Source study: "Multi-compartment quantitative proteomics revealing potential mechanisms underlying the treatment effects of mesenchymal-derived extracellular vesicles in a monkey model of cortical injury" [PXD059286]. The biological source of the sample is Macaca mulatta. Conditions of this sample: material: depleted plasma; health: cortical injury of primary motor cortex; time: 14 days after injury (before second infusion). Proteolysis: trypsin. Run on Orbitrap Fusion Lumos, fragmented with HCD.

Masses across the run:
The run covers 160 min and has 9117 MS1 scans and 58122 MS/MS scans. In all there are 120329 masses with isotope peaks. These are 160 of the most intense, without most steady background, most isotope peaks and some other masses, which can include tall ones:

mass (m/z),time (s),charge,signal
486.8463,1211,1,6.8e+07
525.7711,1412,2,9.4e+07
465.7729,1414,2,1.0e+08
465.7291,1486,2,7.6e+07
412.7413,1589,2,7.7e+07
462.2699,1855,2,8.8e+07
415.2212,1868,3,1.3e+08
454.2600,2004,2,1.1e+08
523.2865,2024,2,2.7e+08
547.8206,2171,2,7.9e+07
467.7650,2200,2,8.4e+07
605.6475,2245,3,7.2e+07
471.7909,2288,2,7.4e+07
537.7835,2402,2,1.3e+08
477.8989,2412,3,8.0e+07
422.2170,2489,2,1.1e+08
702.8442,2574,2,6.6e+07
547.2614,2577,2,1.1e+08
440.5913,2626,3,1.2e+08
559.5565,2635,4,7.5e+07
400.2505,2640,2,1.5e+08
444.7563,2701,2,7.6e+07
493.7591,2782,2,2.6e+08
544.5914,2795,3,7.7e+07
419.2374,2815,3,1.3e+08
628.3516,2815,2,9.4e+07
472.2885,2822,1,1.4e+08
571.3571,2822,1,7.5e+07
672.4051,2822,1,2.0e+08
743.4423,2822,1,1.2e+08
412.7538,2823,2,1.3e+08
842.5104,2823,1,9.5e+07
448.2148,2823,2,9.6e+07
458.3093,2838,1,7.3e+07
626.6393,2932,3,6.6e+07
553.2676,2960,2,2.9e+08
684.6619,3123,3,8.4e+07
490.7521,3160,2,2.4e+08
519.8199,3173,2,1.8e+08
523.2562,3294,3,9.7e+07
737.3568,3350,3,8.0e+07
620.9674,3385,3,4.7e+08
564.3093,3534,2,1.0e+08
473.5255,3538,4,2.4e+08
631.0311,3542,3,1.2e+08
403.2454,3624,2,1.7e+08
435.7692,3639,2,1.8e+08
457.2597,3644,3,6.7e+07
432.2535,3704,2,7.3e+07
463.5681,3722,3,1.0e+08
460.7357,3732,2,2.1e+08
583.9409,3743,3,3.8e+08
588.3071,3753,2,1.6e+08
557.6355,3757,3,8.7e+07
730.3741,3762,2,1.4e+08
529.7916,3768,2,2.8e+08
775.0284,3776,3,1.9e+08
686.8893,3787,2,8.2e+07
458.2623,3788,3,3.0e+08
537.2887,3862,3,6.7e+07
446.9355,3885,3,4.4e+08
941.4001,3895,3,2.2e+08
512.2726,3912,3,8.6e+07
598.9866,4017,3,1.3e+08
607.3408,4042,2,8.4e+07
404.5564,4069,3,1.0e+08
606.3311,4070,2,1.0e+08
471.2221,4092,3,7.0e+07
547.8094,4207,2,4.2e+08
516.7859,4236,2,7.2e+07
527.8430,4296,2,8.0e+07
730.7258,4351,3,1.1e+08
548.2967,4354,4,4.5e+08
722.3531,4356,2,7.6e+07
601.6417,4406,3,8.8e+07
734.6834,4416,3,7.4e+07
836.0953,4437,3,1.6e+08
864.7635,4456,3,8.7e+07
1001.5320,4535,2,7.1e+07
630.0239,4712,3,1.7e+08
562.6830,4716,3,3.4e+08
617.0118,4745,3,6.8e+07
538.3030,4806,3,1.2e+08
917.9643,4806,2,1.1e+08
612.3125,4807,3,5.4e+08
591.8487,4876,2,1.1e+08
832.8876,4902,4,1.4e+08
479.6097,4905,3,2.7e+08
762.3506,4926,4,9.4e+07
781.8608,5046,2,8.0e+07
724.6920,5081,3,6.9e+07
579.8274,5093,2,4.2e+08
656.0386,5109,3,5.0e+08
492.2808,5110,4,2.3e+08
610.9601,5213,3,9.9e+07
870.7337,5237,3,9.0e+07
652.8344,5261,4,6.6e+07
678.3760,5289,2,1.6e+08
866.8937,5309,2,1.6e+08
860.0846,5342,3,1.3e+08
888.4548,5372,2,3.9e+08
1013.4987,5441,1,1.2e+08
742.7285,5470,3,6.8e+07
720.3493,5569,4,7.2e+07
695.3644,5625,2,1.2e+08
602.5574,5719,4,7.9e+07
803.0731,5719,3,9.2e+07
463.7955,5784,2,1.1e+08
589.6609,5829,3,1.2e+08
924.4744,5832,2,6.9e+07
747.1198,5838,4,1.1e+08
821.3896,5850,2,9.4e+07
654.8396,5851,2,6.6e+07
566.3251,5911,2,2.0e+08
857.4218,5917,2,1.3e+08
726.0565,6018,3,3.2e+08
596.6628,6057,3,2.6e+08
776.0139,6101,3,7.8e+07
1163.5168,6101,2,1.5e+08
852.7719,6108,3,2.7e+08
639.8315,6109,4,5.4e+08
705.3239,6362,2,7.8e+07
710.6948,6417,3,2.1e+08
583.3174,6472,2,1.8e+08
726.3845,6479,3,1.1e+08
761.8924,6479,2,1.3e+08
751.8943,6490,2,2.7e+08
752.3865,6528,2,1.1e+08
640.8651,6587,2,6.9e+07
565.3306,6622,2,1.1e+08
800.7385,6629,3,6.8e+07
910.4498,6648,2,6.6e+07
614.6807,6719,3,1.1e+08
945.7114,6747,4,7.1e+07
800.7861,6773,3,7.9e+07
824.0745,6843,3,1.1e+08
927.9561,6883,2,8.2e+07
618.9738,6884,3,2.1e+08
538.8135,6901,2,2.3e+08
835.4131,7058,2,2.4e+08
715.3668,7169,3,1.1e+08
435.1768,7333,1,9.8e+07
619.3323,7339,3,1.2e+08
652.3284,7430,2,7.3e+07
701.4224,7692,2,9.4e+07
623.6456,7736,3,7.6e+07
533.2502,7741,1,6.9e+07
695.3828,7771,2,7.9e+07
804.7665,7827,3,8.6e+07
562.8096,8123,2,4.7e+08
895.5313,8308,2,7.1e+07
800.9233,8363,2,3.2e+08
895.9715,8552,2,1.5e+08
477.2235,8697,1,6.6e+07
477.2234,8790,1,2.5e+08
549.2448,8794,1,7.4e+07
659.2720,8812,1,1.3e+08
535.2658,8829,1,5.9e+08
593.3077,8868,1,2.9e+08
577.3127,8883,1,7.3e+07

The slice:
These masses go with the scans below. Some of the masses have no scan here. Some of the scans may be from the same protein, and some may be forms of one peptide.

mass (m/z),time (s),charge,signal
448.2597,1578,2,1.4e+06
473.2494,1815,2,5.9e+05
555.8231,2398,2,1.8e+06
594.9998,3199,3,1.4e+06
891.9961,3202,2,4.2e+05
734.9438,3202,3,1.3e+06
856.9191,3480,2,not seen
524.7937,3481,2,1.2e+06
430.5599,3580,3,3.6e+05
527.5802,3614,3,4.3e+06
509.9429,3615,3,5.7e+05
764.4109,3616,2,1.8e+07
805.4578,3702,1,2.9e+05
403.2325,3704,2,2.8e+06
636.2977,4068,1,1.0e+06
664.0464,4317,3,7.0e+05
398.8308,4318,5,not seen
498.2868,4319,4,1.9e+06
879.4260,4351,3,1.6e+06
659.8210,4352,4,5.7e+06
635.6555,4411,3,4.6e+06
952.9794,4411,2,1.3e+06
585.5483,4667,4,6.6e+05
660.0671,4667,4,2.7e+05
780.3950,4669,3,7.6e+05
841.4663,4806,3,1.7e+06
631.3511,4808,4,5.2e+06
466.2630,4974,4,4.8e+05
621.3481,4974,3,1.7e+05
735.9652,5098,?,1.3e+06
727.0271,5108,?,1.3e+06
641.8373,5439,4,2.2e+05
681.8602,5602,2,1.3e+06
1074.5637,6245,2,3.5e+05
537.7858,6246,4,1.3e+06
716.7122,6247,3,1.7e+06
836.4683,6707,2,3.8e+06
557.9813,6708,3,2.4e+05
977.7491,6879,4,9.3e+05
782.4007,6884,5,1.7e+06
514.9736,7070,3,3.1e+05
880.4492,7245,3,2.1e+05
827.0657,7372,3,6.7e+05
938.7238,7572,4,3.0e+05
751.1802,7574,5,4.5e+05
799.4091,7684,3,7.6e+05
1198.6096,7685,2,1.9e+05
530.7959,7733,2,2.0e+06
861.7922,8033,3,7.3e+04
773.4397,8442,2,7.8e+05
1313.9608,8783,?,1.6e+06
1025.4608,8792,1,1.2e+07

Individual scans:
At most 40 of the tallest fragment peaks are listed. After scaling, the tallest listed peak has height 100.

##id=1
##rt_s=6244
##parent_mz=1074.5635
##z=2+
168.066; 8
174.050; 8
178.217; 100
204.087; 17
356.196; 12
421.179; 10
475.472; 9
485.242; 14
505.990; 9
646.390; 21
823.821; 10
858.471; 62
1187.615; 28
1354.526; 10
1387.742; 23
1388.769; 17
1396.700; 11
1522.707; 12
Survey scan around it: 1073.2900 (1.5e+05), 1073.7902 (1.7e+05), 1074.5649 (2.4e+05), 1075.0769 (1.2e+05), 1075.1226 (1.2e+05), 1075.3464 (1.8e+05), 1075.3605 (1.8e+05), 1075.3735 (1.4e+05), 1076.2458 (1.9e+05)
Assigned peaks: {"646.39": "y6", "858.47": "y8", "1187.62": "y11", "1387.74": "y13", "356.20": "b3", "485.24": "b4"}
Proposed peptide: NIQEYLSILTDPDGKGKEK
Certainty: probable, 90%
Lower-ranked matches: none in contention

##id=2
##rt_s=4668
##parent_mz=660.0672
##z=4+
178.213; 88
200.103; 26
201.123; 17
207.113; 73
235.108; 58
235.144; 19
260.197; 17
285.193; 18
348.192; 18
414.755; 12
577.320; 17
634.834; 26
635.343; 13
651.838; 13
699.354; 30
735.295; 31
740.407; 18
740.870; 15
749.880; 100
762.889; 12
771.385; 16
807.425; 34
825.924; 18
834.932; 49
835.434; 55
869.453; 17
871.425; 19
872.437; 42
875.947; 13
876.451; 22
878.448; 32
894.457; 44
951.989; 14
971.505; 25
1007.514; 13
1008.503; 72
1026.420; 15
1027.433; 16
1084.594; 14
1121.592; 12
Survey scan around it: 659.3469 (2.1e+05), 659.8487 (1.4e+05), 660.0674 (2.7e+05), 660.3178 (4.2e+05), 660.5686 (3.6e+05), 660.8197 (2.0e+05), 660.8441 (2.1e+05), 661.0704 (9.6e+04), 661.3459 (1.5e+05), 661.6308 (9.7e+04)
Assigned peaks: {"740.41": "y7", "577.32": "y11(2+)", "634.83": "y12(2+)", "699.35": "y13(2+)", "749.88": "y14(2+)", "834.93": "y16(2+)", "878.45": "y17(2+)", "951.99": "y18(2+)", "235.11": "b2", "735.30": "b7", "1026.42": "b10", "740.87": "y14-H2O(2+)", "825.92": "y16-H2O(2+)", "207.11": "a2", "201.12": "internal LS", "835.43": "y16(2+)+i"}
Proposed peptide: AYAENADFSGLTEDN[Deamidated]GLKLSNAAHK
Certainty: probable, 85%
Lower-ranked matches: none in contention

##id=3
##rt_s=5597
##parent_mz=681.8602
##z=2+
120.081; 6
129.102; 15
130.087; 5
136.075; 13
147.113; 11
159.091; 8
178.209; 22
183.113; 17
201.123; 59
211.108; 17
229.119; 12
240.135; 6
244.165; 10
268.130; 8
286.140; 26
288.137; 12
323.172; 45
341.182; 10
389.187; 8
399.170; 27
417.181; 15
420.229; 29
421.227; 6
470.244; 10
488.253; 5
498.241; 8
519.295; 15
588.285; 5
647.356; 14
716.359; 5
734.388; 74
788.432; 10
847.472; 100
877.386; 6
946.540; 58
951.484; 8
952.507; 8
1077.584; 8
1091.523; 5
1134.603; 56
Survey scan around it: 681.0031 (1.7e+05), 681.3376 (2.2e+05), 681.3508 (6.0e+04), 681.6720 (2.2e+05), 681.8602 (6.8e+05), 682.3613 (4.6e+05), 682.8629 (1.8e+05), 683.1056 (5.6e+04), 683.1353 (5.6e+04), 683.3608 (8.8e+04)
Assigned peaks: {"147.11": "y1", "420.23": "y3", "519.30": "y4", "647.36": "y5", "734.39": "y6", "847.47": "y7", "946.54": "y8", "1077.58": "y9", "1134.60": "y10", "229.12": "b2", "286.14": "b3", "417.18": "b4", "129.10": "y1-H2O", "130.09": "y1-NH3", "211.11": "b2-H2O", "268.13": "b3-H2O", "399.17": "b4-H2O", "498.24": "b5-H2O", "201.12": "a2", "389.19": "a4", "288.14": "internal VGM"}
Proposed peptide: EVGMVLSQVC[Carbamidomethyl]LK
Certainty: secure, 99%
Lower-ranked matches: none in contention

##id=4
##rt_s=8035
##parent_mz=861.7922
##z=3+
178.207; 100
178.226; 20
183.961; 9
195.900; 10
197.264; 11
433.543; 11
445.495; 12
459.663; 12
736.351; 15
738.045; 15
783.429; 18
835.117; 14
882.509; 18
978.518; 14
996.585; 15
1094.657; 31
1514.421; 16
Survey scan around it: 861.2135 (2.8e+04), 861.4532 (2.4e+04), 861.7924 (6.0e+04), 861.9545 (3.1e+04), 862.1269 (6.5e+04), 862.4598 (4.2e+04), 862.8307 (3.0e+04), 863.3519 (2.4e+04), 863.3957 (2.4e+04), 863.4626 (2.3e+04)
Assigned peaks: {"783.43": "y6", "882.51": "y7", "1094.66": "y9", "736.35": "b14-H2O(2+)"}
Proposed peptide: LGAWEKDLSSETTAVLVNHMLLR
Certainty: uncertain, 60%
Lower-ranked matches: none in contention

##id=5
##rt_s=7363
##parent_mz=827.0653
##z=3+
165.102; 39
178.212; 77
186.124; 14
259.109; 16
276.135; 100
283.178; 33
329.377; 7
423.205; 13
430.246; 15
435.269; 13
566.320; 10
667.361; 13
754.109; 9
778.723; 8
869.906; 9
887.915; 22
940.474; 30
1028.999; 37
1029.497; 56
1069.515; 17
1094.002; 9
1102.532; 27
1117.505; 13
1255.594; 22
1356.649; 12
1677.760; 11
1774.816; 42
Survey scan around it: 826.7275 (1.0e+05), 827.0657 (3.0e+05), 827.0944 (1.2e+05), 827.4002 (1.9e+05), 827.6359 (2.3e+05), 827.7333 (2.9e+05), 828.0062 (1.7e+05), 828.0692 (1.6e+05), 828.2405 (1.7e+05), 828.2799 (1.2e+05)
Assigned peaks: {"435.27": "y3", "566.32": "y4", "667.36": "y5", "940.47": "y7", "1069.52": "y8", "1255.59": "y10", "1356.65": "y11", "1677.76": "y14", "1774.82": "y15", "887.92": "y15(2+)", "1029.00": "y18(2+)", "1102.53": "y19(2+)", "276.14": "b2", "423.21": "b3", "1094.00": "y19-NH3(2+)", "259.11": "b2-NH3", "186.12": "internal GK", "283.18": "internal PGK", "430.25": "internal FPGK", "1029.50": "y18(2+)+i"}
Proposed peptide: FQFPGKPGTYTGEELC[Carbamidomethyl]TMFIR
Certainty: secure, 99%
Lower-ranked matches: none in contention

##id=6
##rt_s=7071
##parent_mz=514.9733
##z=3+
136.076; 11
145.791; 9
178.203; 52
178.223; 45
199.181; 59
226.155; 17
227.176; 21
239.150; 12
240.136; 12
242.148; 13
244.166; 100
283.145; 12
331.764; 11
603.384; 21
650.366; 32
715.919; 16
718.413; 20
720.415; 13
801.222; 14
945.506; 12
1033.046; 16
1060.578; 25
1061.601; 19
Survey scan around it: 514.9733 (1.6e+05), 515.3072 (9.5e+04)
Assigned peaks: {"244.17": "y2", "603.38": "y5", "718.41": "y6", "1060.58": "y9", "227.18": "b2", "650.37": "b11(2+)", "226.16": "y2-H2O", "199.18": "a2", "242.15": "internal LQ"}
Proposed peptide: LLQKGWVDLFVPK
Certainty: probable, 90%
Lower-ranked matches: none in contention

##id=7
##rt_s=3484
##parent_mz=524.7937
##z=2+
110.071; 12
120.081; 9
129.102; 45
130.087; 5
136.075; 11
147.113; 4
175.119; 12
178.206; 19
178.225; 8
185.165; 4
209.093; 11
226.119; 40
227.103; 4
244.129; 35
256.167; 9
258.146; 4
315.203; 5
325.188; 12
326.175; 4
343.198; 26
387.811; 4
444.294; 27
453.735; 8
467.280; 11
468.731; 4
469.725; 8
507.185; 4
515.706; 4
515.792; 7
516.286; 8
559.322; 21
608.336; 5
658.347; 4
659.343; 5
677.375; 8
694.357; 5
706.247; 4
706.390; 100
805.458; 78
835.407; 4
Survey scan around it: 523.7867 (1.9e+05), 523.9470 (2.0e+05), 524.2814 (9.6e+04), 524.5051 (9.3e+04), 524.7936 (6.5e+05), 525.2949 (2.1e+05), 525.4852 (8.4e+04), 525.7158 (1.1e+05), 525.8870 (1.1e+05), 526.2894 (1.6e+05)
Assigned peaks: {"175.12": "y1", "444.29": "y4", "559.32": "y5", "706.39": "y6", "805.46": "y7", "467.28": "y8(2+)", "244.13": "b2", "343.20": "b3", "226.12": "b2-H2O", "227.10": "b2-NH3", "325.19": "b3-H2O", "326.18": "b3-NH3", "315.20": "a3", "515.79": "prec-H2O(2+)", "516.29": "prec-NH3(2+)", "120.08": "immonium F"}
Proposed peptide: DKVFDGLVR
Certainty: secure, 99%
Lower-ranked matches: none in contention

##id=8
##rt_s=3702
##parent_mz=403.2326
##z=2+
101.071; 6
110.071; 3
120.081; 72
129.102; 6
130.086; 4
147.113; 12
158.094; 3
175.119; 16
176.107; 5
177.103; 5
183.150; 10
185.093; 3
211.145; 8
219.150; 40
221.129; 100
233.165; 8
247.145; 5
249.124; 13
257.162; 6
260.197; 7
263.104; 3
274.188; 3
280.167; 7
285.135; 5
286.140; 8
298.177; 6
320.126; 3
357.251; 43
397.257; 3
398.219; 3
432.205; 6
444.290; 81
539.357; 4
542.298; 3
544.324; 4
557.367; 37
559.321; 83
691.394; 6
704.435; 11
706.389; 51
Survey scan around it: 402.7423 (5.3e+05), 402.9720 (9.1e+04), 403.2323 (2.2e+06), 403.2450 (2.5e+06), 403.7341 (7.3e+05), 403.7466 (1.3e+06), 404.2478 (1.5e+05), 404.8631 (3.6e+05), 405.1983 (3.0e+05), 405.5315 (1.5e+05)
Compared with scan 7, this peptide measures about 243.12 Da lighter. Shared peaks include that scan's y1, y4, y5 and y6.
Assigned peaks: {"175.12": "y1", "274.19": "y2", "444.29": "y4", "559.32": "y5", "280.17": "y5(2+)", "706.39": "y6", "247.15": "b2", "158.09": "y1-NH3", "257.16": "y2-NH3", "542.30": "y5-NH3", "219.15": "a2", "263.10": "internal FD", "286.14": "internal DGL", "320.13": "internal FDG", "120.08": "immonium F"}
Proposed peptide: VFDGLVR
Certainty: secure, 98%
Lower-ranked matches: none in contention

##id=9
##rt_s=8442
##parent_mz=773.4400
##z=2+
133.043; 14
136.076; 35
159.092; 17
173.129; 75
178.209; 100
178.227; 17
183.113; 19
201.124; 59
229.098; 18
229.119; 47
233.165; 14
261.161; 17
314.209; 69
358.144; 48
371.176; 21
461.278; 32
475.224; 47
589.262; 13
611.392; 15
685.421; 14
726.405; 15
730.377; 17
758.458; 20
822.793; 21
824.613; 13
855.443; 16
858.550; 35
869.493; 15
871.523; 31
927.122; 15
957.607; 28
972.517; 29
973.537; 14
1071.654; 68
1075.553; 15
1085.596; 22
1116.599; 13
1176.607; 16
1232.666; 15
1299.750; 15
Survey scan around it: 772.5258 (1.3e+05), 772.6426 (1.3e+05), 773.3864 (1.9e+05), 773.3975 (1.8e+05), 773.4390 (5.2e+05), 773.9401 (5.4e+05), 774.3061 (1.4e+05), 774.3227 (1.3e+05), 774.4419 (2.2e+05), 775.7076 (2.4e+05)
Assigned peaks: {"475.22": "y4", "589.26": "y5", "972.52": "y9", "1085.60": "y10", "1232.67": "y11", "201.12": "b2", "314.21": "b3", "461.28": "b4", "858.55": "b8", "957.61": "b9", "1071.65": "b10", "1299.75": "b12", "229.12": "y2-H2O", "183.11": "b2-H2O", "173.13": "a2", "229.10": "internal PM", "233.17": "internal LF-CO", "261.16": "internal LF", "358.14": "internal PME"}
Proposed peptide: SILFLGKVVNPMEV
Certainty: secure, 99%
Lower-ranked matches: none in contention

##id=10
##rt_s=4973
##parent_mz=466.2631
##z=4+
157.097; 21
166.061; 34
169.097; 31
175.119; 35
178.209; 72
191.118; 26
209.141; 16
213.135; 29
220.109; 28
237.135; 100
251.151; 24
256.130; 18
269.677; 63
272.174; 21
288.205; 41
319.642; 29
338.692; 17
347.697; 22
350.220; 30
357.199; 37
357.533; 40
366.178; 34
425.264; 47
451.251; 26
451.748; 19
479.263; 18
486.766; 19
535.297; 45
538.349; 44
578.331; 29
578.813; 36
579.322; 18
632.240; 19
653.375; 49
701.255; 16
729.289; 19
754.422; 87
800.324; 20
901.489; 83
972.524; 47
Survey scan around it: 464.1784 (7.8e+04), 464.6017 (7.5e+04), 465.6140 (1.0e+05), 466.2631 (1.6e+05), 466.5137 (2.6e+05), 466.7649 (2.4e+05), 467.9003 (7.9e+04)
Assigned peaks: {"175.12": "y1", "288.21": "y2", "425.26": "y3", "213.14": "y3(2+)", "538.35": "y4", "269.68": "y4(2+)", "653.38": "y5", "754.42": "y6", "901.49": "y7", "451.25": "y7(2+)", "972.52": "y8", "486.77": "y8(2+)", "535.30": "y9(2+)", "357.20": "y9(3+)", "578.81": "y10(2+)", "237.14": "b2", "350.22": "b3", "578.33": "b5", "209.14": "a2", "169.10": "internal PA", "251.15": "internal HL", "256.13": "internal SPA", "366.18": "internal HLD", "479.26": "internal HLDI", "357.53": "y9(3+)+i"}
Proposed peptide: VHLDIKSPAFTDLHLR
Certainty: secure, 99%
Lower-ranked matches: none in contention

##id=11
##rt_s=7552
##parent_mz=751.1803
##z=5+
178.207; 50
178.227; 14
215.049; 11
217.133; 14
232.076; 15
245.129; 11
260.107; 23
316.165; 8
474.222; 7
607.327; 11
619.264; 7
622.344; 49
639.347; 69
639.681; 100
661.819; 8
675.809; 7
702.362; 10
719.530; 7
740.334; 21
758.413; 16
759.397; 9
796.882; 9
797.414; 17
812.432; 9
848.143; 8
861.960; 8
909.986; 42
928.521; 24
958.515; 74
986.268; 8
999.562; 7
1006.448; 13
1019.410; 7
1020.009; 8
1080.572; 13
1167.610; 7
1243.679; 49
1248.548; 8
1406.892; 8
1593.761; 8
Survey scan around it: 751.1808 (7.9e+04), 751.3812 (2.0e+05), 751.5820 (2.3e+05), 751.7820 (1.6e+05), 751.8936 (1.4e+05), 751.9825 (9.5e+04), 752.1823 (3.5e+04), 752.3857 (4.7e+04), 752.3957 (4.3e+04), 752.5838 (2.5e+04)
Assigned peaks: {"812.43": "y6", "909.99": "y16(2+)", "958.52": "y17(2+)", "639.35": "y17(3+)", "1080.57": "y19(2+)", "758.41": "y20(3+)", "232.08": "b2", "1006.45": "b9", "619.26": "b12(2+)", "675.81": "b13(2+)", "740.33": "b14(2+)", "796.88": "b15(2+)", "639.68": "y17(3+)+i"}
Proposed peptide: AC[Carbamidomethyl]PSHQPDISSGLELPFPPGAPTLDNIKNIC[Carbamidomethyl]HLR
Certainty: probable, 90%
Lower-ranked matches: none in contention

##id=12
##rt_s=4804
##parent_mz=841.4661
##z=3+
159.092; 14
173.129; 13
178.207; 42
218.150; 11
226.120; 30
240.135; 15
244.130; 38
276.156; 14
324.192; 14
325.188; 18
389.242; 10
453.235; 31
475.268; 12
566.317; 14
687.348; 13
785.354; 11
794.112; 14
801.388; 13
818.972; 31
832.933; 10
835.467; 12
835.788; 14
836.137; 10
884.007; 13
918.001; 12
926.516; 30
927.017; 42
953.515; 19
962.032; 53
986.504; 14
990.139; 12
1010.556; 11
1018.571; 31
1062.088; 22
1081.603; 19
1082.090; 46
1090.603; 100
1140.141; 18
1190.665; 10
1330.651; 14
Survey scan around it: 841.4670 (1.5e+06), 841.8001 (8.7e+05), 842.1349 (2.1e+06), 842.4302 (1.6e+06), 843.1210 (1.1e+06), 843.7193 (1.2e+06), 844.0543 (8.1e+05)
Assigned peaks: {"818.97": "y14(2+)", "926.52": "y16(2+)", "962.03": "y17(2+)", "1018.57": "y18(2+)", "1062.09": "y19(2+)", "1090.60": "y20(2+)", "1140.14": "y21(2+)", "1190.67": "y22(2+)", "794.11": "y22(3+)", "244.13": "b3", "918.00": "y16-NH3(2+)", "953.52": "y17-NH3(2+)", "1081.60": "y20-H2O(2+)", "1082.09": "y20-NH3(2+)", "226.12": "b3-H2O", "325.19": "b4-H2O", "835.47": "prec-H2O(3+)", "835.79": "prec-NH3(3+)", "927.02": "y16(2+)+i"}
Proposed peptide: AATVGSLASQPLQERAQALGERLR
Certainty: probable, 90%
Lower-ranked matches: none in contention

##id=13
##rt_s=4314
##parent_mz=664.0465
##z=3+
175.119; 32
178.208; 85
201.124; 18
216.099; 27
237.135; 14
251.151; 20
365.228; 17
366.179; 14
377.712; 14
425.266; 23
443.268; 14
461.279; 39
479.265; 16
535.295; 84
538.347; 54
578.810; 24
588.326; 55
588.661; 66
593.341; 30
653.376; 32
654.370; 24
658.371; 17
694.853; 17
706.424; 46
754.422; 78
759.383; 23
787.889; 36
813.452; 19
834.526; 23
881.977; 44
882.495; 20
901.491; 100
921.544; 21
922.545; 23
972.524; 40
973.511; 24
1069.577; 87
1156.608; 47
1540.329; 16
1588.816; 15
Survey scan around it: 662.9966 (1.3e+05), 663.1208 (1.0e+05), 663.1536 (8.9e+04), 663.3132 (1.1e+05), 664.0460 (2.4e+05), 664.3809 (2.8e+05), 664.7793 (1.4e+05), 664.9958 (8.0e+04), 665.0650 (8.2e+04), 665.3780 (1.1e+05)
Relative to scan 10, the neutral mass is about 128.09 Da heavier. Recurring here: scan 10's y3, y4, y5, y6, y7, y8, y9(2+) and y10(2+). Moved by the same mass: scan 10's b2 to 365.23 (b3 here), b5 to 706.42 (b6 here).
Assigned peaks: {"175.12": "y1", "425.27": "y3", "538.35": "y4", "653.38": "y5", "754.42": "y6", "377.71": "y6(2+)", "901.49": "y7", "972.52": "y8", "1069.58": "y9", "535.30": "y9(2+)", "1156.61": "y10", "578.81": "y10(2+)", "813.45": "y14(2+)", "881.98": "y15(2+)", "588.33": "y15(3+)", "365.23": "b3", "593.34": "b5", "706.42": "b6", "834.53": "b7", "921.54": "b8", "461.28": "b8(2+)", "658.37": "prec-NH3(3+)", "237.14": "internal VH", "251.15": "internal HL", "366.18": "internal HLD", "479.27": "internal HLDI", "588.66": "y15(3+)+i", "922.55": "b8+i"}
Proposed peptide: KVHLDIKSPAFTDLHLR
Certainty: secure, 99%
Lower-ranked matches: none in contention

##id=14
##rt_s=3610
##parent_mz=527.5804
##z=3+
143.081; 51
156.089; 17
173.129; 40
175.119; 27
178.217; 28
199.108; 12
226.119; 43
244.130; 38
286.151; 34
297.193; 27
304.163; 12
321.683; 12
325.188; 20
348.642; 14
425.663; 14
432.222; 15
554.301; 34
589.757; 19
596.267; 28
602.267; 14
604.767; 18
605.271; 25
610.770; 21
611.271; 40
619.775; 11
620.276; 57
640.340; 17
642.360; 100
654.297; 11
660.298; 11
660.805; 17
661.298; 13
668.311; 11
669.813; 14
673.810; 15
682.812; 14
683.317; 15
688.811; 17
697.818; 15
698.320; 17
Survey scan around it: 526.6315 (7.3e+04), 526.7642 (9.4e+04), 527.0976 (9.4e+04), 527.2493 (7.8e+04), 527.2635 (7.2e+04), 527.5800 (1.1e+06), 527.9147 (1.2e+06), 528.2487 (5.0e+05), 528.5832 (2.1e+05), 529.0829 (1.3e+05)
Assigned peaks: none
Proposed peptide: no confident match

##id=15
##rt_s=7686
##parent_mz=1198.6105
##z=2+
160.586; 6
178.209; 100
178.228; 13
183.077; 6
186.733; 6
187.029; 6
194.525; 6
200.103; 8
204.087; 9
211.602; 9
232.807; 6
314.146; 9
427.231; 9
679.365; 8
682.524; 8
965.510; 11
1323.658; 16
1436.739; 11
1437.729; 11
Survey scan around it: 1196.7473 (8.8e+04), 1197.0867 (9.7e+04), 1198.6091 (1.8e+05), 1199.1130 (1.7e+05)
Assigned peaks: {"965.51": "y9", "1323.66": "y12", "1436.74": "y13", "200.10": "b2", "314.15": "b3", "427.23": "b4", "183.08": "b2-NH3"}
Proposed peptide: AQNLYQELLTQEGQTSFQGLK
Certainty: probable, 90%
Lower-ranked matches: none in contention

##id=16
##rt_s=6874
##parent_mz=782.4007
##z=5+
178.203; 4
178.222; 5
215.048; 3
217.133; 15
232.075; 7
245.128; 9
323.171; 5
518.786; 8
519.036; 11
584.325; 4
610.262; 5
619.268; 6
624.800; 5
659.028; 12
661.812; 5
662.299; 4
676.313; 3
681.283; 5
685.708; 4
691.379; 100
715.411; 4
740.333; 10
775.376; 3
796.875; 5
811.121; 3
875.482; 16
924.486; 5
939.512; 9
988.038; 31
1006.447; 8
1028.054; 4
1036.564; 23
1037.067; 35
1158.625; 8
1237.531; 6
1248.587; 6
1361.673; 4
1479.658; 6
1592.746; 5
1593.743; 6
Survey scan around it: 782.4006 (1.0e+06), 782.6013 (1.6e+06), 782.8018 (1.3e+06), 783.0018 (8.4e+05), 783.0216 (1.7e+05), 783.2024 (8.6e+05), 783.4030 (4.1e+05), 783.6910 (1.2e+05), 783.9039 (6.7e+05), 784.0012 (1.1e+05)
Relative to scan 11, the neutral mass is about 156.10 Da heavier. The peaks in common include scan 11's b2, b9, b12(2+), b14(2+) and b15(2+). Moved by the same mass, divided by the ion's charge: scan 11's y16(2+) to 988.04 (y17(2+) here), y17(2+) to 1036.56 (y18(2+) here), y17(3+) to 691.38 (y18(3+) here), y19(2+) to 1158.63 (y20(2+) here).
Assigned peaks: {"875.48": "y14(2+)", "939.51": "y16(2+)", "988.04": "y17(2+)", "659.03": "y17(3+)", "1036.56": "y18(2+)", "691.38": "y18(3+)", "1158.63": "y20(2+)", "232.08": "b2", "681.28": "b6", "1006.45": "b9", "1237.53": "b12", "619.27": "b12(2+)", "1479.66": "b14", "740.33": "b14(2+)", "1592.75": "b15", "796.88": "b15(2+)", "1028.05": "y18-NH3(2+)", "610.26": "b12-H2O(2+)", "217.13": "internal PF-CO", "245.13": "internal PF", "323.17": "internal PPGA", "1037.07": "y18(2+)+i", "1593.74": "b15+i"}
Proposed peptide: AC[Carbamidomethyl]PSHQPDISSGLELPFPPGAPTLDNIKNIC[Carbamidomethyl]HLRR
Certainty: probable, 90%
Lower-ranked matches: none in contention

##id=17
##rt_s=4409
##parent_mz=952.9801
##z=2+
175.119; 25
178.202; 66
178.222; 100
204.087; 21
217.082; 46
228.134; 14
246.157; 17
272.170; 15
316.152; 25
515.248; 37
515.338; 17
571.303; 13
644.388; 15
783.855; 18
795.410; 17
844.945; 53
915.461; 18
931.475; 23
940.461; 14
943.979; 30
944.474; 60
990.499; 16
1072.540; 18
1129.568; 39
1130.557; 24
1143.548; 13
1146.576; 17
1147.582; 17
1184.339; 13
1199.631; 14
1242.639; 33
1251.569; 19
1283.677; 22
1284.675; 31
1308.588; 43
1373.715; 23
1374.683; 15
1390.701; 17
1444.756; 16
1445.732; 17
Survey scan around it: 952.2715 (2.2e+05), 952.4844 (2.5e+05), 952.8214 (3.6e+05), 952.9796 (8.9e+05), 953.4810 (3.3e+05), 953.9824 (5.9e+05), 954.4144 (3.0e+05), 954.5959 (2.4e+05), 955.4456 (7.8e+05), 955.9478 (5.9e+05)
Assigned peaks: {"175.12": "y1", "246.16": "y2", "515.34": "y4", "644.39": "y5", "1146.58": "y10", "1390.70": "y12", "795.41": "y14(2+)", "844.95": "y15(2+)", "217.08": "b2", "316.15": "b3", "515.25": "b5", "1072.54": "y9-NH3", "1129.57": "y10-NH3", "1242.64": "y11-NH3", "943.98": "prec-H2O(2+)", "944.47": "prec-NH3(2+)", "228.13": "internal VQ", "1147.58": "y10+i"}
Proposed peptide: SEVQAMLGQSTEELRAR
Certainty: secure, 99%
Lower-ranked matches: none in contention

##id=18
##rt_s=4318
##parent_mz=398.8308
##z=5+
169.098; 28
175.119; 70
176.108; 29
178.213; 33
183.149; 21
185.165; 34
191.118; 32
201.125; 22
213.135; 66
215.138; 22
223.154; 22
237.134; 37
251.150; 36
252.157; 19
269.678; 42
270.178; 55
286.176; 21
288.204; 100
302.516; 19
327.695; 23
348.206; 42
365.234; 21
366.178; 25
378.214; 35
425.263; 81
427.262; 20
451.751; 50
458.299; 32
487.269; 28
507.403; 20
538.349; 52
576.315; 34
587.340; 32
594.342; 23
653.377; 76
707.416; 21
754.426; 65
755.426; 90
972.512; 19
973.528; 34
Same neutral mass as scan 13, in a different charge state and at about the same time. Shared peaks include scan 13's b3, y1, y3, y4, y5 and y6.
Assigned peaks: {"175.12": "y1", "288.20": "y2", "425.26": "y3", "213.14": "y3(2+)", "538.35": "y4", "269.68": "y4(2+)", "653.38": "y5", "754.43": "y6", "365.23": "b3", "348.21": "b3-NH3", "576.32": "b5-NH3", "169.10": "internal PA", "223.15": "internal HL-CO", "237.13": "internal VH", "251.15": "internal HL", "366.18": "internal HLD"}
Proposed peptide: KVHLDIKSPAFTDLHLR
Certainty: secure, 99%
Lower-ranked matches: none in contention

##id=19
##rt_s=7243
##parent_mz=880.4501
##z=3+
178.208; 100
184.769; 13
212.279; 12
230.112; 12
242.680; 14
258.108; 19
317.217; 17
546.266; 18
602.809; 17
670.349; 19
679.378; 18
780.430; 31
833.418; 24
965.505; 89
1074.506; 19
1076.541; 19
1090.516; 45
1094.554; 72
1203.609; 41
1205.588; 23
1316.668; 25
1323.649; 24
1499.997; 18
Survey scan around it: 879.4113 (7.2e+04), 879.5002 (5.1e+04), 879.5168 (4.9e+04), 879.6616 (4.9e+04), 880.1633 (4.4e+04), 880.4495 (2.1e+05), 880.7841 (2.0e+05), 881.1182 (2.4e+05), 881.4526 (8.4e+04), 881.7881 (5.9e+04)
Compared with scan 15, the neutral mass is about 243.12 Da heavier. Recurring here: scan 15's y9 and y12. Moved by the same mass: that scan's b4 to 670.35 (b6 here).
Assigned peaks: {"317.22": "y3", "679.38": "y6", "780.43": "y7", "965.51": "y9", "1094.55": "y10", "1323.65": "y12", "670.35": "b6", "833.42": "b7", "1090.52": "b9", "1203.61": "b10", "1316.67": "b11", "1076.54": "y10-H2O", "1205.59": "y11-NH3", "602.81": "y11-H2O(2+)", "230.11": "internal TQ", "258.11": "internal QE"}
Proposed peptide: DKAQNLYQELLTQEGQTSFQGLK
Certainty: probable, 90%
Lower-ranked matches: none in contention

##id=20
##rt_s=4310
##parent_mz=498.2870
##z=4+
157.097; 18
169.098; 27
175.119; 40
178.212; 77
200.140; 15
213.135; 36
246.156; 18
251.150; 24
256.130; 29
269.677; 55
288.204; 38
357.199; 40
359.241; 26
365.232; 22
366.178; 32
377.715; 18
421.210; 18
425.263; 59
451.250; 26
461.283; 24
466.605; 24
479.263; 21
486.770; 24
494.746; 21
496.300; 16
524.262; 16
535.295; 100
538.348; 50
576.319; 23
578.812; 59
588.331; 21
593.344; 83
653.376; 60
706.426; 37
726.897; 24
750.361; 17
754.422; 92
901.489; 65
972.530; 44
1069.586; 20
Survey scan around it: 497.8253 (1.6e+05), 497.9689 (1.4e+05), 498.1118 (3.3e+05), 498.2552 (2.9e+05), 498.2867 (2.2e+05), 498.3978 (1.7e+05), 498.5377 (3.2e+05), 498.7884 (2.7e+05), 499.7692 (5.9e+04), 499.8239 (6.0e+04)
The same neutral mass as scan 13, at another charge and at about the same time. Shared peaks include scan 13's y6, y6(2+), y7, y8, y9, y9(2+), y10(2+) and y15(3+).
Assigned peaks: {"175.12": "y1", "288.20": "y2", "425.26": "y3", "213.14": "y3(2+)", "538.35": "y4", "269.68": "y4(2+)", "653.38": "y5", "754.42": "y6", "377.72": "y6(2+)", "901.49": "y7", "451.25": "y7(2+)", "972.53": "y8", "486.77": "y8(2+)", "1069.59": "y9", "535.30": "y9(2+)", "357.20": "y9(3+)", "578.81": "y10(2+)", "466.61": "y12(3+)", "588.33": "y15(3+)", "365.23": "b3", "593.34": "b5", "706.43": "b6", "461.28": "b8(2+)", "726.90": "b13(2+)", "576.32": "b5-NH3", "169.10": "internal PA", "251.15": "internal HL", "256.13": "internal SPA", "366.18": "internal HLD", "479.26": "internal HLDI"}
Proposed peptide: KVHLDIKSPAFTDLHLR
Certainty: secure, 99%
Lower-ranked matches: none in contention

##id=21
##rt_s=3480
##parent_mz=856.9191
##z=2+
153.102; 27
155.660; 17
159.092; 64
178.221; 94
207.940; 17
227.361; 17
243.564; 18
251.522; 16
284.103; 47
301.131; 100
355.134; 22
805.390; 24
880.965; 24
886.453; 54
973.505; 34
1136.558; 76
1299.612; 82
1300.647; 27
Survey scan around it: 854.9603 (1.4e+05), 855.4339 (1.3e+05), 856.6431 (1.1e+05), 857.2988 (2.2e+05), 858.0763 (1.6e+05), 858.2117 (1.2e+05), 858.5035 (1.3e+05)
Assigned peaks: {"886.45": "y8", "973.51": "y9", "1136.56": "y10", "1299.61": "y11", "301.13": "b2", "284.10": "b2-NH3", "159.09": "immonium W"}
Proposed peptide: WNIYYSPQSSPDKK
Certainty: probable, 90%
Lower-ranked matches: none in contention

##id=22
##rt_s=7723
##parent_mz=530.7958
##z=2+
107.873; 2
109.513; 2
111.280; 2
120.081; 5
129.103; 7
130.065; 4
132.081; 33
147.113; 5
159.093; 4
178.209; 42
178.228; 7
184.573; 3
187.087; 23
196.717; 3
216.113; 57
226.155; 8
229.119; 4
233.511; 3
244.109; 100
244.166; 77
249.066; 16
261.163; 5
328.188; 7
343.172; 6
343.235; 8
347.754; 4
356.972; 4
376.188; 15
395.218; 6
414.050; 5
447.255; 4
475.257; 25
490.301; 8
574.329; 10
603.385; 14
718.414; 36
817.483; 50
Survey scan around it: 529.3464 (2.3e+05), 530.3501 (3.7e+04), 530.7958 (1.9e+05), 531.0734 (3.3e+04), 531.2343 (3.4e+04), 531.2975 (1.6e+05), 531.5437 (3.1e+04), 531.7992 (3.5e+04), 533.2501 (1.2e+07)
Against scan 6, this peptide measures about 482.32 Da lighter. Recurring here: that scan's y2, y5 and y6.
Assigned peaks: {"147.11": "y1", "244.17": "y2", "343.24": "y3", "490.30": "y4", "603.39": "y5", "718.41": "y6", "817.48": "y7", "244.11": "b2", "129.10": "y1-H2O", "226.16": "y2-H2O", "216.11": "a2", "229.12": "internal DL", "328.19": "internal VDL", "376.19": "internal DLF", "475.26": "internal VDLF", "120.08": "immonium F", "159.09": "immonium W"}
Proposed peptide: GWVDLFVPK
Certainty: secure, 99%
Lower-ranked matches: none in contention

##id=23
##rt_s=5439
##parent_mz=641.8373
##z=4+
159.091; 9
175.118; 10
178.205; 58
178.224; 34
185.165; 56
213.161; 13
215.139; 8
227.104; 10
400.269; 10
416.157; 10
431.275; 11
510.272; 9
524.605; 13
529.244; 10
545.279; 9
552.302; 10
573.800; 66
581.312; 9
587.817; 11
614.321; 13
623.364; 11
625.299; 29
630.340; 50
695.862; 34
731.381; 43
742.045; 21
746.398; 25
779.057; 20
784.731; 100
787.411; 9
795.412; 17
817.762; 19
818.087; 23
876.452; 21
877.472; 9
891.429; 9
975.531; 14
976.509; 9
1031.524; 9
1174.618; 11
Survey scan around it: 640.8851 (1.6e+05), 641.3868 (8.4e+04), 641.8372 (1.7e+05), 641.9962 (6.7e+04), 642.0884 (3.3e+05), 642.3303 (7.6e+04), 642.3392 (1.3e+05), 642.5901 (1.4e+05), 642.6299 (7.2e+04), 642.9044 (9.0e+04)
Relative to scan 17, this peptide measures about 659.37 Da heavier. Shared peaks include scan 17's y1 and y14(2+). Shifted by that mass: that scan's b2 to 876.45 (b7 here), b3 to 975.53 (b8 here), b5 to 1174.62 (b10 here).
Assigned peaks: {"175.12": "y1", "545.28": "y9(2+)", "573.80": "y10(2+)", "630.34": "y11(2+)", "695.86": "y12(2+)", "731.38": "y13(2+)", "795.41": "y14(2+)", "742.05": "y19(3+)", "784.73": "y20(3+)", "817.76": "y21(3+)", "213.16": "b2", "876.45": "b7", "975.53": "b8", "552.30": "b9(2+)", "1174.62": "b10", "587.82": "b10(2+)", "185.17": "a2"}
Proposed peptide: LVQYRSEVQAMLGQSTEELRAR
Certainty: secure, 99%
Lower-ranked matches: none in contention

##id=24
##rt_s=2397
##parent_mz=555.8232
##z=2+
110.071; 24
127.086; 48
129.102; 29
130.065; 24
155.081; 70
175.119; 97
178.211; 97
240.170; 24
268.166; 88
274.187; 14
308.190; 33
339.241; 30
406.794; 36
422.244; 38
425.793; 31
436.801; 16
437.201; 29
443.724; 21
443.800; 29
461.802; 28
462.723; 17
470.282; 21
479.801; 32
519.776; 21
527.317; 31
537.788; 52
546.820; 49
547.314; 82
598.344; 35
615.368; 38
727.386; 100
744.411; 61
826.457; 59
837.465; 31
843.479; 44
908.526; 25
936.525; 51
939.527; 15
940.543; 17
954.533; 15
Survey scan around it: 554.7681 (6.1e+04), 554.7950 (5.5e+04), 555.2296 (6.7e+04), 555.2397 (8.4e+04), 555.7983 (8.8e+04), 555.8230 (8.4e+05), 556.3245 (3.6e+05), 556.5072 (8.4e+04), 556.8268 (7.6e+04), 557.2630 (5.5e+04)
Assigned peaks: {"175.12": "y1", "274.19": "y2", "615.37": "y5", "308.19": "y5(2+)", "744.41": "y6", "843.48": "y7", "422.24": "y7(2+)", "527.32": "y9(2+)", "155.08": "b2", "268.17": "b3", "837.47": "b8", "936.53": "b9", "470.28": "y4-NH3", "598.34": "y5-NH3", "727.39": "y6-NH3", "826.46": "y7-NH3", "127.09": "a2", "240.17": "a3", "908.53": "a9", "546.82": "prec-H2O(2+)", "547.31": "prec-NH3(2+)"}
Proposed peptide: GPLVEQGRVR
Certainty: secure, 99%
Lower-ranked matches: none in contention

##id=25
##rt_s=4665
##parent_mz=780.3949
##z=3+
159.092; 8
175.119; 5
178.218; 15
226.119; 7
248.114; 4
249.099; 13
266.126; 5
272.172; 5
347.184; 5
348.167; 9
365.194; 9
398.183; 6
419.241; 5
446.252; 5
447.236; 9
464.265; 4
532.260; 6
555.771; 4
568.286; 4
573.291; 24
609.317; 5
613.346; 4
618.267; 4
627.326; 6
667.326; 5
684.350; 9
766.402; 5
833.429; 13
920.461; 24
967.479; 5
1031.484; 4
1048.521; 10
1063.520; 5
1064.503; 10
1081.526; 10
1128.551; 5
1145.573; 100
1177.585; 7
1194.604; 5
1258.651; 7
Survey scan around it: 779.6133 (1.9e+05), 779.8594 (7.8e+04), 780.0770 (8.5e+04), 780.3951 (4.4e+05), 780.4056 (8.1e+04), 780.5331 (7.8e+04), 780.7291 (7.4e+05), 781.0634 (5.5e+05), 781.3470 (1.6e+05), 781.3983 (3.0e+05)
Assigned peaks: {"175.12": "y1", "613.35": "y5", "833.43": "y7", "920.46": "y8", "1048.52": "y9", "1145.57": "y10", "573.29": "y10(2+)", "1258.65": "y11", "266.13": "b2", "365.19": "b3", "464.27": "b4", "627.33": "b5", "684.35": "b6", "967.48": "b8", "1081.53": "b9", "1194.60": "b10", "1031.48": "y9-NH3", "1128.55": "y10-NH3", "248.11": "b2-H2O", "249.10": "b2-NH3", "347.18": "b3-H2O", "348.17": "b3-NH3", "446.25": "b4-H2O", "447.24": "b4-NH3", "609.32": "b5-H2O", "667.33": "b6-NH3", "1063.52": "b9-H2O", "1064.50": "b9-NH3", "532.26": "b9-H2O(2+)", "1177.59": "b10-NH3", "226.12": "internal PQ", "398.18": "internal PWN", "159.09": "immonium W"}
Proposed peptide: QHVVYGPWNLPQSGYSHLTR
Certainty: secure, 99%
Lower-ranked matches: none in contention

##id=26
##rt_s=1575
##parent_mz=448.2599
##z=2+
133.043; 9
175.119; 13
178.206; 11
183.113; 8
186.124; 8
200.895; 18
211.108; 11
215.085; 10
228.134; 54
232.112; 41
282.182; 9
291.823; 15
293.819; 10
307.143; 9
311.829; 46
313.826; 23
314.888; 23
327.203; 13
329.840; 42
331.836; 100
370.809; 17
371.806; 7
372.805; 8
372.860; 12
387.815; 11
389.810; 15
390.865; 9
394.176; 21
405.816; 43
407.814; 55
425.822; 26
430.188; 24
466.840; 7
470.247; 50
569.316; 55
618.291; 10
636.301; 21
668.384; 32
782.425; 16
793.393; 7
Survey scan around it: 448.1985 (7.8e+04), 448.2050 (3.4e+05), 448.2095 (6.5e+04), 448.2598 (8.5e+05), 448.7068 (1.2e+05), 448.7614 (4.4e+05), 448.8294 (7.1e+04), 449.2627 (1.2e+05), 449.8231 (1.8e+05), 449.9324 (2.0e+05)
Assigned peaks: {"175.12": "y1", "470.25": "y4", "569.32": "y5", "668.38": "y6", "782.43": "y7", "228.13": "b2", "327.20": "b3", "211.11": "b2-NH3"}
Proposed peptide: LNVVGTHR
Certainty: secure, 99%
Lower-ranked matches: none in contention

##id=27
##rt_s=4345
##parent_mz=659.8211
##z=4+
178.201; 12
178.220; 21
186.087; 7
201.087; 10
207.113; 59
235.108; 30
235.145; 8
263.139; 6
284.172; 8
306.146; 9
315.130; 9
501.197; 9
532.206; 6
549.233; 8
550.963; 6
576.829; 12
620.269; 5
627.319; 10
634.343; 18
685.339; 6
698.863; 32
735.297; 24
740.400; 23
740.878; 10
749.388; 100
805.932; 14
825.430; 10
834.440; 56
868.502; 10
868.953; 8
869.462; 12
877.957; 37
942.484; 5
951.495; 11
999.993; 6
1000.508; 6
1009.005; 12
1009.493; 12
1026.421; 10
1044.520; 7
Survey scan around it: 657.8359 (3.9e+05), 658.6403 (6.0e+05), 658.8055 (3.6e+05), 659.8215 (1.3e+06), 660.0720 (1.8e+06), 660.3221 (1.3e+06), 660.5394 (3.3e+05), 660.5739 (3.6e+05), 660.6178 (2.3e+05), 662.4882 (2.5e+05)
Against scan 2, the neutral mass is about 0.98 Da lighter. Shared peaks include scan 2's b2, b7, b10 and y7. Shifted by that mass, divided by the ion's charge: scan 2's y11(2+) to 576.83, y12(2+) to 634.34, y13(2+) to 698.86, y14(2+) to 749.39, y16(2+) to 834.44.
Assigned peaks: {"284.17": "y2", "627.32": "y6", "740.40": "y7", "868.50": "y8", "576.83": "y11(2+)", "634.34": "y12(2+)", "698.86": "y13(2+)", "749.39": "y14(2+)", "805.93": "y15(2+)", "834.44": "y16(2+)", "877.96": "y17(2+)", "951.50": "y18(2+)", "1009.01": "y19(2+)", "1044.52": "y20(2+)", "235.11": "b2", "306.15": "b3", "549.23": "b5", "620.27": "b6", "735.30": "b7", "1026.42": "b10", "740.88": "y14-NH3(2+)", "825.43": "y16-H2O(2+)", "868.95": "y17-H2O(2+)", "942.48": "y18-H2O(2+)", "999.99": "y19-H2O(2+)", "532.21": "b5-NH3", "207.11": "a2", "186.09": "internal NA", "201.09": "internal AE", "315.13": "internal AEN", "869.46": "y17-H2O(2+)+i"}
Proposed peptide: AYAENADFSGLTEDNGLKLSNAAHK
Certainty: secure, 99%
Lower-ranked matches: none in contention

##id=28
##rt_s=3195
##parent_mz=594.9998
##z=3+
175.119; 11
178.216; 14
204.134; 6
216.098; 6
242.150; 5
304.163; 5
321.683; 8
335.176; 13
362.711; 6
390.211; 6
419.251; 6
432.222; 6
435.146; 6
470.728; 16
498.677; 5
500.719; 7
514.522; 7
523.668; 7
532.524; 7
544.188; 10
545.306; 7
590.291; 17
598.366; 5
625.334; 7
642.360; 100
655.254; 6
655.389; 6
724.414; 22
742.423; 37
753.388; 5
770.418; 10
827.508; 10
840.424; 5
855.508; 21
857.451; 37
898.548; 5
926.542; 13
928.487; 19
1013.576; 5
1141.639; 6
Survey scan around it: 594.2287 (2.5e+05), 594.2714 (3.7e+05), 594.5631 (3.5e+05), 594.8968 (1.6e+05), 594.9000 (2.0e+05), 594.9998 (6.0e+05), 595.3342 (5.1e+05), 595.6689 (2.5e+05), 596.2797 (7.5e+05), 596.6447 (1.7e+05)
Assigned peaks: {"175.12": "y1", "304.16": "y2", "432.22": "y3", "545.31": "y4", "642.36": "y5", "321.68": "y5(2+)", "770.42": "y6", "857.45": "y7", "928.49": "y8", "598.37": "b6", "655.39": "b7", "742.42": "b8", "855.51": "b9", "926.54": "b10", "1013.58": "b11", "1141.64": "b12", "625.33": "y5-NH3", "753.39": "y6-NH3", "840.42": "y7-NH3", "724.41": "b8-H2O", "362.71": "b8-H2O(2+)", "419.25": "b9-H2O(2+)", "827.51": "a9", "898.55": "a10", "216.10": "internal SQ", "242.15": "internal LQ"}
Proposed peptide: VRAATVGSLASQPLQER
Certainty: secure, 99%
Lower-ranked matches: none in contention

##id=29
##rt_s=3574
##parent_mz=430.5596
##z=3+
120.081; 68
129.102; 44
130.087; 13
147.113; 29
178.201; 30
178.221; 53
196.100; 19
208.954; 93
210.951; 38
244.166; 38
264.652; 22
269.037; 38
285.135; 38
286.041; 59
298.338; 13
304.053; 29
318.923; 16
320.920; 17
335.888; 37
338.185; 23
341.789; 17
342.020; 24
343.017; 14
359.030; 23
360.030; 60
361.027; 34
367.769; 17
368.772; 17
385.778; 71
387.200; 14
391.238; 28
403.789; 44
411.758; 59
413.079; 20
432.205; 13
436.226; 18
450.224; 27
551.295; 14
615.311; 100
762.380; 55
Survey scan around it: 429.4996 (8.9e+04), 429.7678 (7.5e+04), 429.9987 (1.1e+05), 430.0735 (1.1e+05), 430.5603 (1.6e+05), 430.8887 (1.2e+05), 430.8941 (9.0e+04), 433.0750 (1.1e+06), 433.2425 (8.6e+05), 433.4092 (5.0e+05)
Assigned peaks: {"147.11": "y1", "244.17": "y2", "391.24": "y3", "264.65": "y4(2+)", "338.19": "y5(2+)", "387.20": "b3", "615.31": "b5", "762.38": "b6", "450.22": "b7(2+)", "129.10": "y1-H2O", "130.09": "y1-NH3", "432.21": "internal FHF", "120.08": "immonium F"}
Proposed peptide: TRELDFHFPK
Certainty: secure, 99%
Lower-ranked matches: none in contention

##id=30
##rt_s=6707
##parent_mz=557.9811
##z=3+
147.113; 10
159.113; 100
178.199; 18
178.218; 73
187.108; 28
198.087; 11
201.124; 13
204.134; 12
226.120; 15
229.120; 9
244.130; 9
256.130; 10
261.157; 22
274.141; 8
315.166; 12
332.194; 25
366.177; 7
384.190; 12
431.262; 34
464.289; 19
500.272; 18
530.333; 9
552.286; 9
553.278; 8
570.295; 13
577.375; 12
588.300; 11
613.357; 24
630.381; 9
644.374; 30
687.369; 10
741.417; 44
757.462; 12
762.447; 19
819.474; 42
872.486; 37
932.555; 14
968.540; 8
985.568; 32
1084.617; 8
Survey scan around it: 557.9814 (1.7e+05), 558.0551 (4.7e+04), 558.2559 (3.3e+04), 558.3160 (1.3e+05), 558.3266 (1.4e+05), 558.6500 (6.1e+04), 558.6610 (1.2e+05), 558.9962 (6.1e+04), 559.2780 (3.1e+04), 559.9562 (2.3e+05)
Assigned peaks: {"147.11": "y1", "261.16": "y2", "332.19": "y3", "431.26": "y4", "530.33": "y5", "644.37": "y6", "757.46": "y7", "872.49": "y8", "985.57": "y9", "187.11": "b2", "274.14": "b3", "588.30": "b7", "687.37": "b8", "244.13": "y2-NH3", "315.17": "y3-NH3", "968.54": "y9-NH3", "256.13": "b3-H2O", "570.30": "b7-H2O", "159.11": "a2", "201.12": "internal LD-CO", "229.12": "internal LD"}
Proposed peptide: SVSVGSAVLDLNVVANK
Certainty: secure, 99%
Lower-ranked matches: none in contention
Likely co-fragmented peptide: KELELQIGNALFIGK (3+), giving y2 204.13, y4 464.29, b4 500.27, y5 577.38, b5 613.36, b6 741.42, y8 819.47, y9 932.56

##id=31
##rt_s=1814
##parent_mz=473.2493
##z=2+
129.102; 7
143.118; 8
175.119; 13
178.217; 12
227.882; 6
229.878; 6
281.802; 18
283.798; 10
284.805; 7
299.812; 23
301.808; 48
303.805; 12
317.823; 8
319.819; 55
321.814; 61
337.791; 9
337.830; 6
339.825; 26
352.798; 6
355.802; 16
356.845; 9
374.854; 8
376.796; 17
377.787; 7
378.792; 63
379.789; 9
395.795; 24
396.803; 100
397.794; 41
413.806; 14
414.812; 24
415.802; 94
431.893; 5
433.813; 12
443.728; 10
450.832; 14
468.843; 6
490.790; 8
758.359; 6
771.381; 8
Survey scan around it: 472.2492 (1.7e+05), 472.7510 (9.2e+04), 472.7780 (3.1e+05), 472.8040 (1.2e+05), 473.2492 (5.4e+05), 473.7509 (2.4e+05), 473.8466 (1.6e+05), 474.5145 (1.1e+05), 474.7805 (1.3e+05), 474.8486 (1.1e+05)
Assigned peaks: {"175.12": "y1", "771.38": "b6", "758.36": "y5-NH3", "143.12": "a2"}
Proposed peptide: GLREWER
Certainty: uncertain, 60%
Lower-ranked matches: none in contention

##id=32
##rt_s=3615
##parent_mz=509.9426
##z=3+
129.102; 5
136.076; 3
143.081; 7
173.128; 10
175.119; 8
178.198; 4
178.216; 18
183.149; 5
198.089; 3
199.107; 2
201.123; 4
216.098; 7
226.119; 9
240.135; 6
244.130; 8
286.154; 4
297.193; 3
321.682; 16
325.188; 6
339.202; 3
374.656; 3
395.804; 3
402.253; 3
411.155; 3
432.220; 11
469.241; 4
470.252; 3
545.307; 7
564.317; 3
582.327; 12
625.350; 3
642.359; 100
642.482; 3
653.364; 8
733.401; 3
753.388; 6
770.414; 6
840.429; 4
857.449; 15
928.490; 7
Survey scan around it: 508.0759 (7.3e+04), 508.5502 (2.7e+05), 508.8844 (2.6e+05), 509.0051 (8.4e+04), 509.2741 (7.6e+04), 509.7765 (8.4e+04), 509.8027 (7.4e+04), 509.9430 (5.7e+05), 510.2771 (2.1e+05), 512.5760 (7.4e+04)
Against scan 28, this peptide measures about 255.17 Da lighter. Recurring here: that scan's y1, y3, y4, y5, y5(2+), y6, y7 and y8.
Assigned peaks: {"175.12": "y1", "432.22": "y3", "545.31": "y4", "642.36": "y5", "321.68": "y5(2+)", "770.41": "y6", "857.45": "y7", "928.49": "y8", "143.08": "b2", "244.13": "b3", "286.15": "y2-H2O", "753.39": "y6-NH3", "840.43": "y7-NH3", "226.12": "b3-H2O", "325.19": "b4-H2O", "469.24": "b6-H2O", "582.33": "b7-H2O", "653.36": "b8-H2O", "173.13": "internal TV-CO", "198.09": "internal SQ-H2O", "201.12": "internal TV", "216.10": "internal SQ", "339.20": "internal QPL"}
Proposed peptide: AATVGSLASQPLQER
Certainty: secure, 99%
Lower-ranked matches: none in contention

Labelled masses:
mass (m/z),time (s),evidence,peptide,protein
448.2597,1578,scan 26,LNVVGTHR,APOB
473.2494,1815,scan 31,GLREWER (uncertain),"APOB, if the peptide is right"
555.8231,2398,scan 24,GPLVEQGRVR,APOE
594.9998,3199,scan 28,VRAATVGSLASQPLQER,APOE
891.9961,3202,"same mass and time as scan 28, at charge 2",VRAATVGSLASQPLQER,APOE
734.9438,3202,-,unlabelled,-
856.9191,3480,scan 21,WNIYYSPQSSPDKK,APOB
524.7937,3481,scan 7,DKVFDGLVR,APOB
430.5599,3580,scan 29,TRELDFHFPK,Serpin domain-containing protein (G7MW31)
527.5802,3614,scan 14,unlabelled,-
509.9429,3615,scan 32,AATVGSLASQPLQER,APOE
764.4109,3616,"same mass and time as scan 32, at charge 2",AATVGSLASQPLQER,APOE
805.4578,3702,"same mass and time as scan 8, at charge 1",VFDGLVR,APOB
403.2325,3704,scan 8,VFDGLVR,APOB
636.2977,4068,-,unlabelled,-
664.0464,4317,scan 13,KVHLDIKSPAFTDLHLR,APOB
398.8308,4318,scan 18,KVHLDIKSPAFTDLHLR,APOB
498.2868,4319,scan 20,KVHLDIKSPAFTDLHLR,APOB
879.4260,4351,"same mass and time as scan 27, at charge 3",AYAENADFSGLTEDNGLKLSNAAHK,SERPINA7
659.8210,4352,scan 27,AYAENADFSGLTEDNGLKLSNAAHK,SERPINA7
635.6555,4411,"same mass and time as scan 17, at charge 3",SEVQAMLGQSTEELRAR,APOE
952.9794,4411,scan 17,SEVQAMLGQSTEELRAR,APOE
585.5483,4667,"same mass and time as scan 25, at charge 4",QHVVYGPWNLPQSGYSHLTR,ECM1
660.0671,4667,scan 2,AYAENADFSGLTEDN[Deamidated]GLKLSNAAHK,SERPINA7
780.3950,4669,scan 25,QHVVYGPWNLPQSGYSHLTR,ECM1
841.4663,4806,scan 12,AATVGSLASQPLQERAQALGERLR,a variant or close relative of APOE
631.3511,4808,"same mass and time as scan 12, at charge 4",AATVGSLASQPLQERAQALGERLR,a variant or close relative of APOE
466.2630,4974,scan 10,VHLDIKSPAFTDLHLR,APOB
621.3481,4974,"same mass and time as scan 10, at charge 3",VHLDIKSPAFTDLHLR,APOB
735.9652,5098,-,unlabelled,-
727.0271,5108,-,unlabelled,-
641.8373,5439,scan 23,LVQYRSEVQAMLGQSTEELRAR,APOE
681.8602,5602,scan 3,EVGMVLSQVC[Carbamidomethyl]LK,APOB
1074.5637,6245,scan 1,NIQEYLSILTDPDGKGKEK,APOB
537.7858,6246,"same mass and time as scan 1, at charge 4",NIQEYLSILTDPDGKGKEK,APOB
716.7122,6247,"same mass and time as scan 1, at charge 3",NIQEYLSILTDPDGKGKEK,APOB
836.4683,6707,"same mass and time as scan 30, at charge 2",SVSVGSAVLDLNVVANK,APOB
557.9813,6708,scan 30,SVSVGSAVLDLNVVANK,APOB
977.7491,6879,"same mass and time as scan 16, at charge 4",AC[Carbamidomethyl]PSHQPDISSGLELPFPPGAPTLDNIKNIC[Carbamidomethyl]HLRR,ECM1
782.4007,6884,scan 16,AC[Carbamidomethyl]PSHQPDISSGLELPFPPGAPTLDNIKNIC[Carbamidomethyl]HLRR,ECM1
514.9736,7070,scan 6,LLQKGWVDLFVPK,SERPINA7
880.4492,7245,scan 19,DKAQNLYQELLTQEGQTSFQGLK,APOB
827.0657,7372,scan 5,FQFPGKPGTYTGEELC[Carbamidomethyl]TMFIR,APOB
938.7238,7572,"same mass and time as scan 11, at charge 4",AC[Carbamidomethyl]PSHQPDISSGLELPFPPGAPTLDNIKNIC[Carbamidomethyl]HLR,ECM1
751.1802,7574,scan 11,AC[Carbamidomethyl]PSHQPDISSGLELPFPPGAPTLDNIKNIC[Carbamidomethyl]HLR,ECM1
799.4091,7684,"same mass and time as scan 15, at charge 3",AQNLYQELLTQEGQTSFQGLK,APOB
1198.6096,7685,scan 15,AQNLYQELLTQEGQTSFQGLK,APOB
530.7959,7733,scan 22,GWVDLFVPK,SERPINA7
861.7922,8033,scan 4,LGAWEKDLSSETTAVLVNHMLLR (uncertain),"Serpin domain-containing protein (G7MW31), if the peptide is right"
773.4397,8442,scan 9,SILFLGKVVNPMEV,SERPINA7
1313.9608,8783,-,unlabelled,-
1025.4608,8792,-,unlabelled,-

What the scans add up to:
- Scans 1, 3, 5, 7, 8, 10, 13, 15, 18, 19, 20, 21, 26 and 30: 12 peptides of Apolipoprotein B-100 (APOB, F7CEU1). These scans cover residues 3826-3842, 3924-3931, 3969-3985, 4014-4027, 4138-4169, 4194-4226 and 4439-4457 of its 4555 residues. Scan 31 may belong here too.
- Scans 2, 6, 9, 22 and 27: 4 peptides of Alpha-1-antitrypsin (SERPINA7, F7DIN9). These scans cover residues 295-307, 328-352 and 402-415 of its 415 residues.
- Scans 11, 16 and 25: 3 peptides of Extracellular matrix protein 1 (ECM1, A0A5K1UPK1). These scans cover residues 213-232 and 310-344 of its 567 residues.
- Scans 12, 17, 23, 24, 28 and 32: 6 peptides of Apolipoprotein E (APOE, Q28502) or of its close relatives.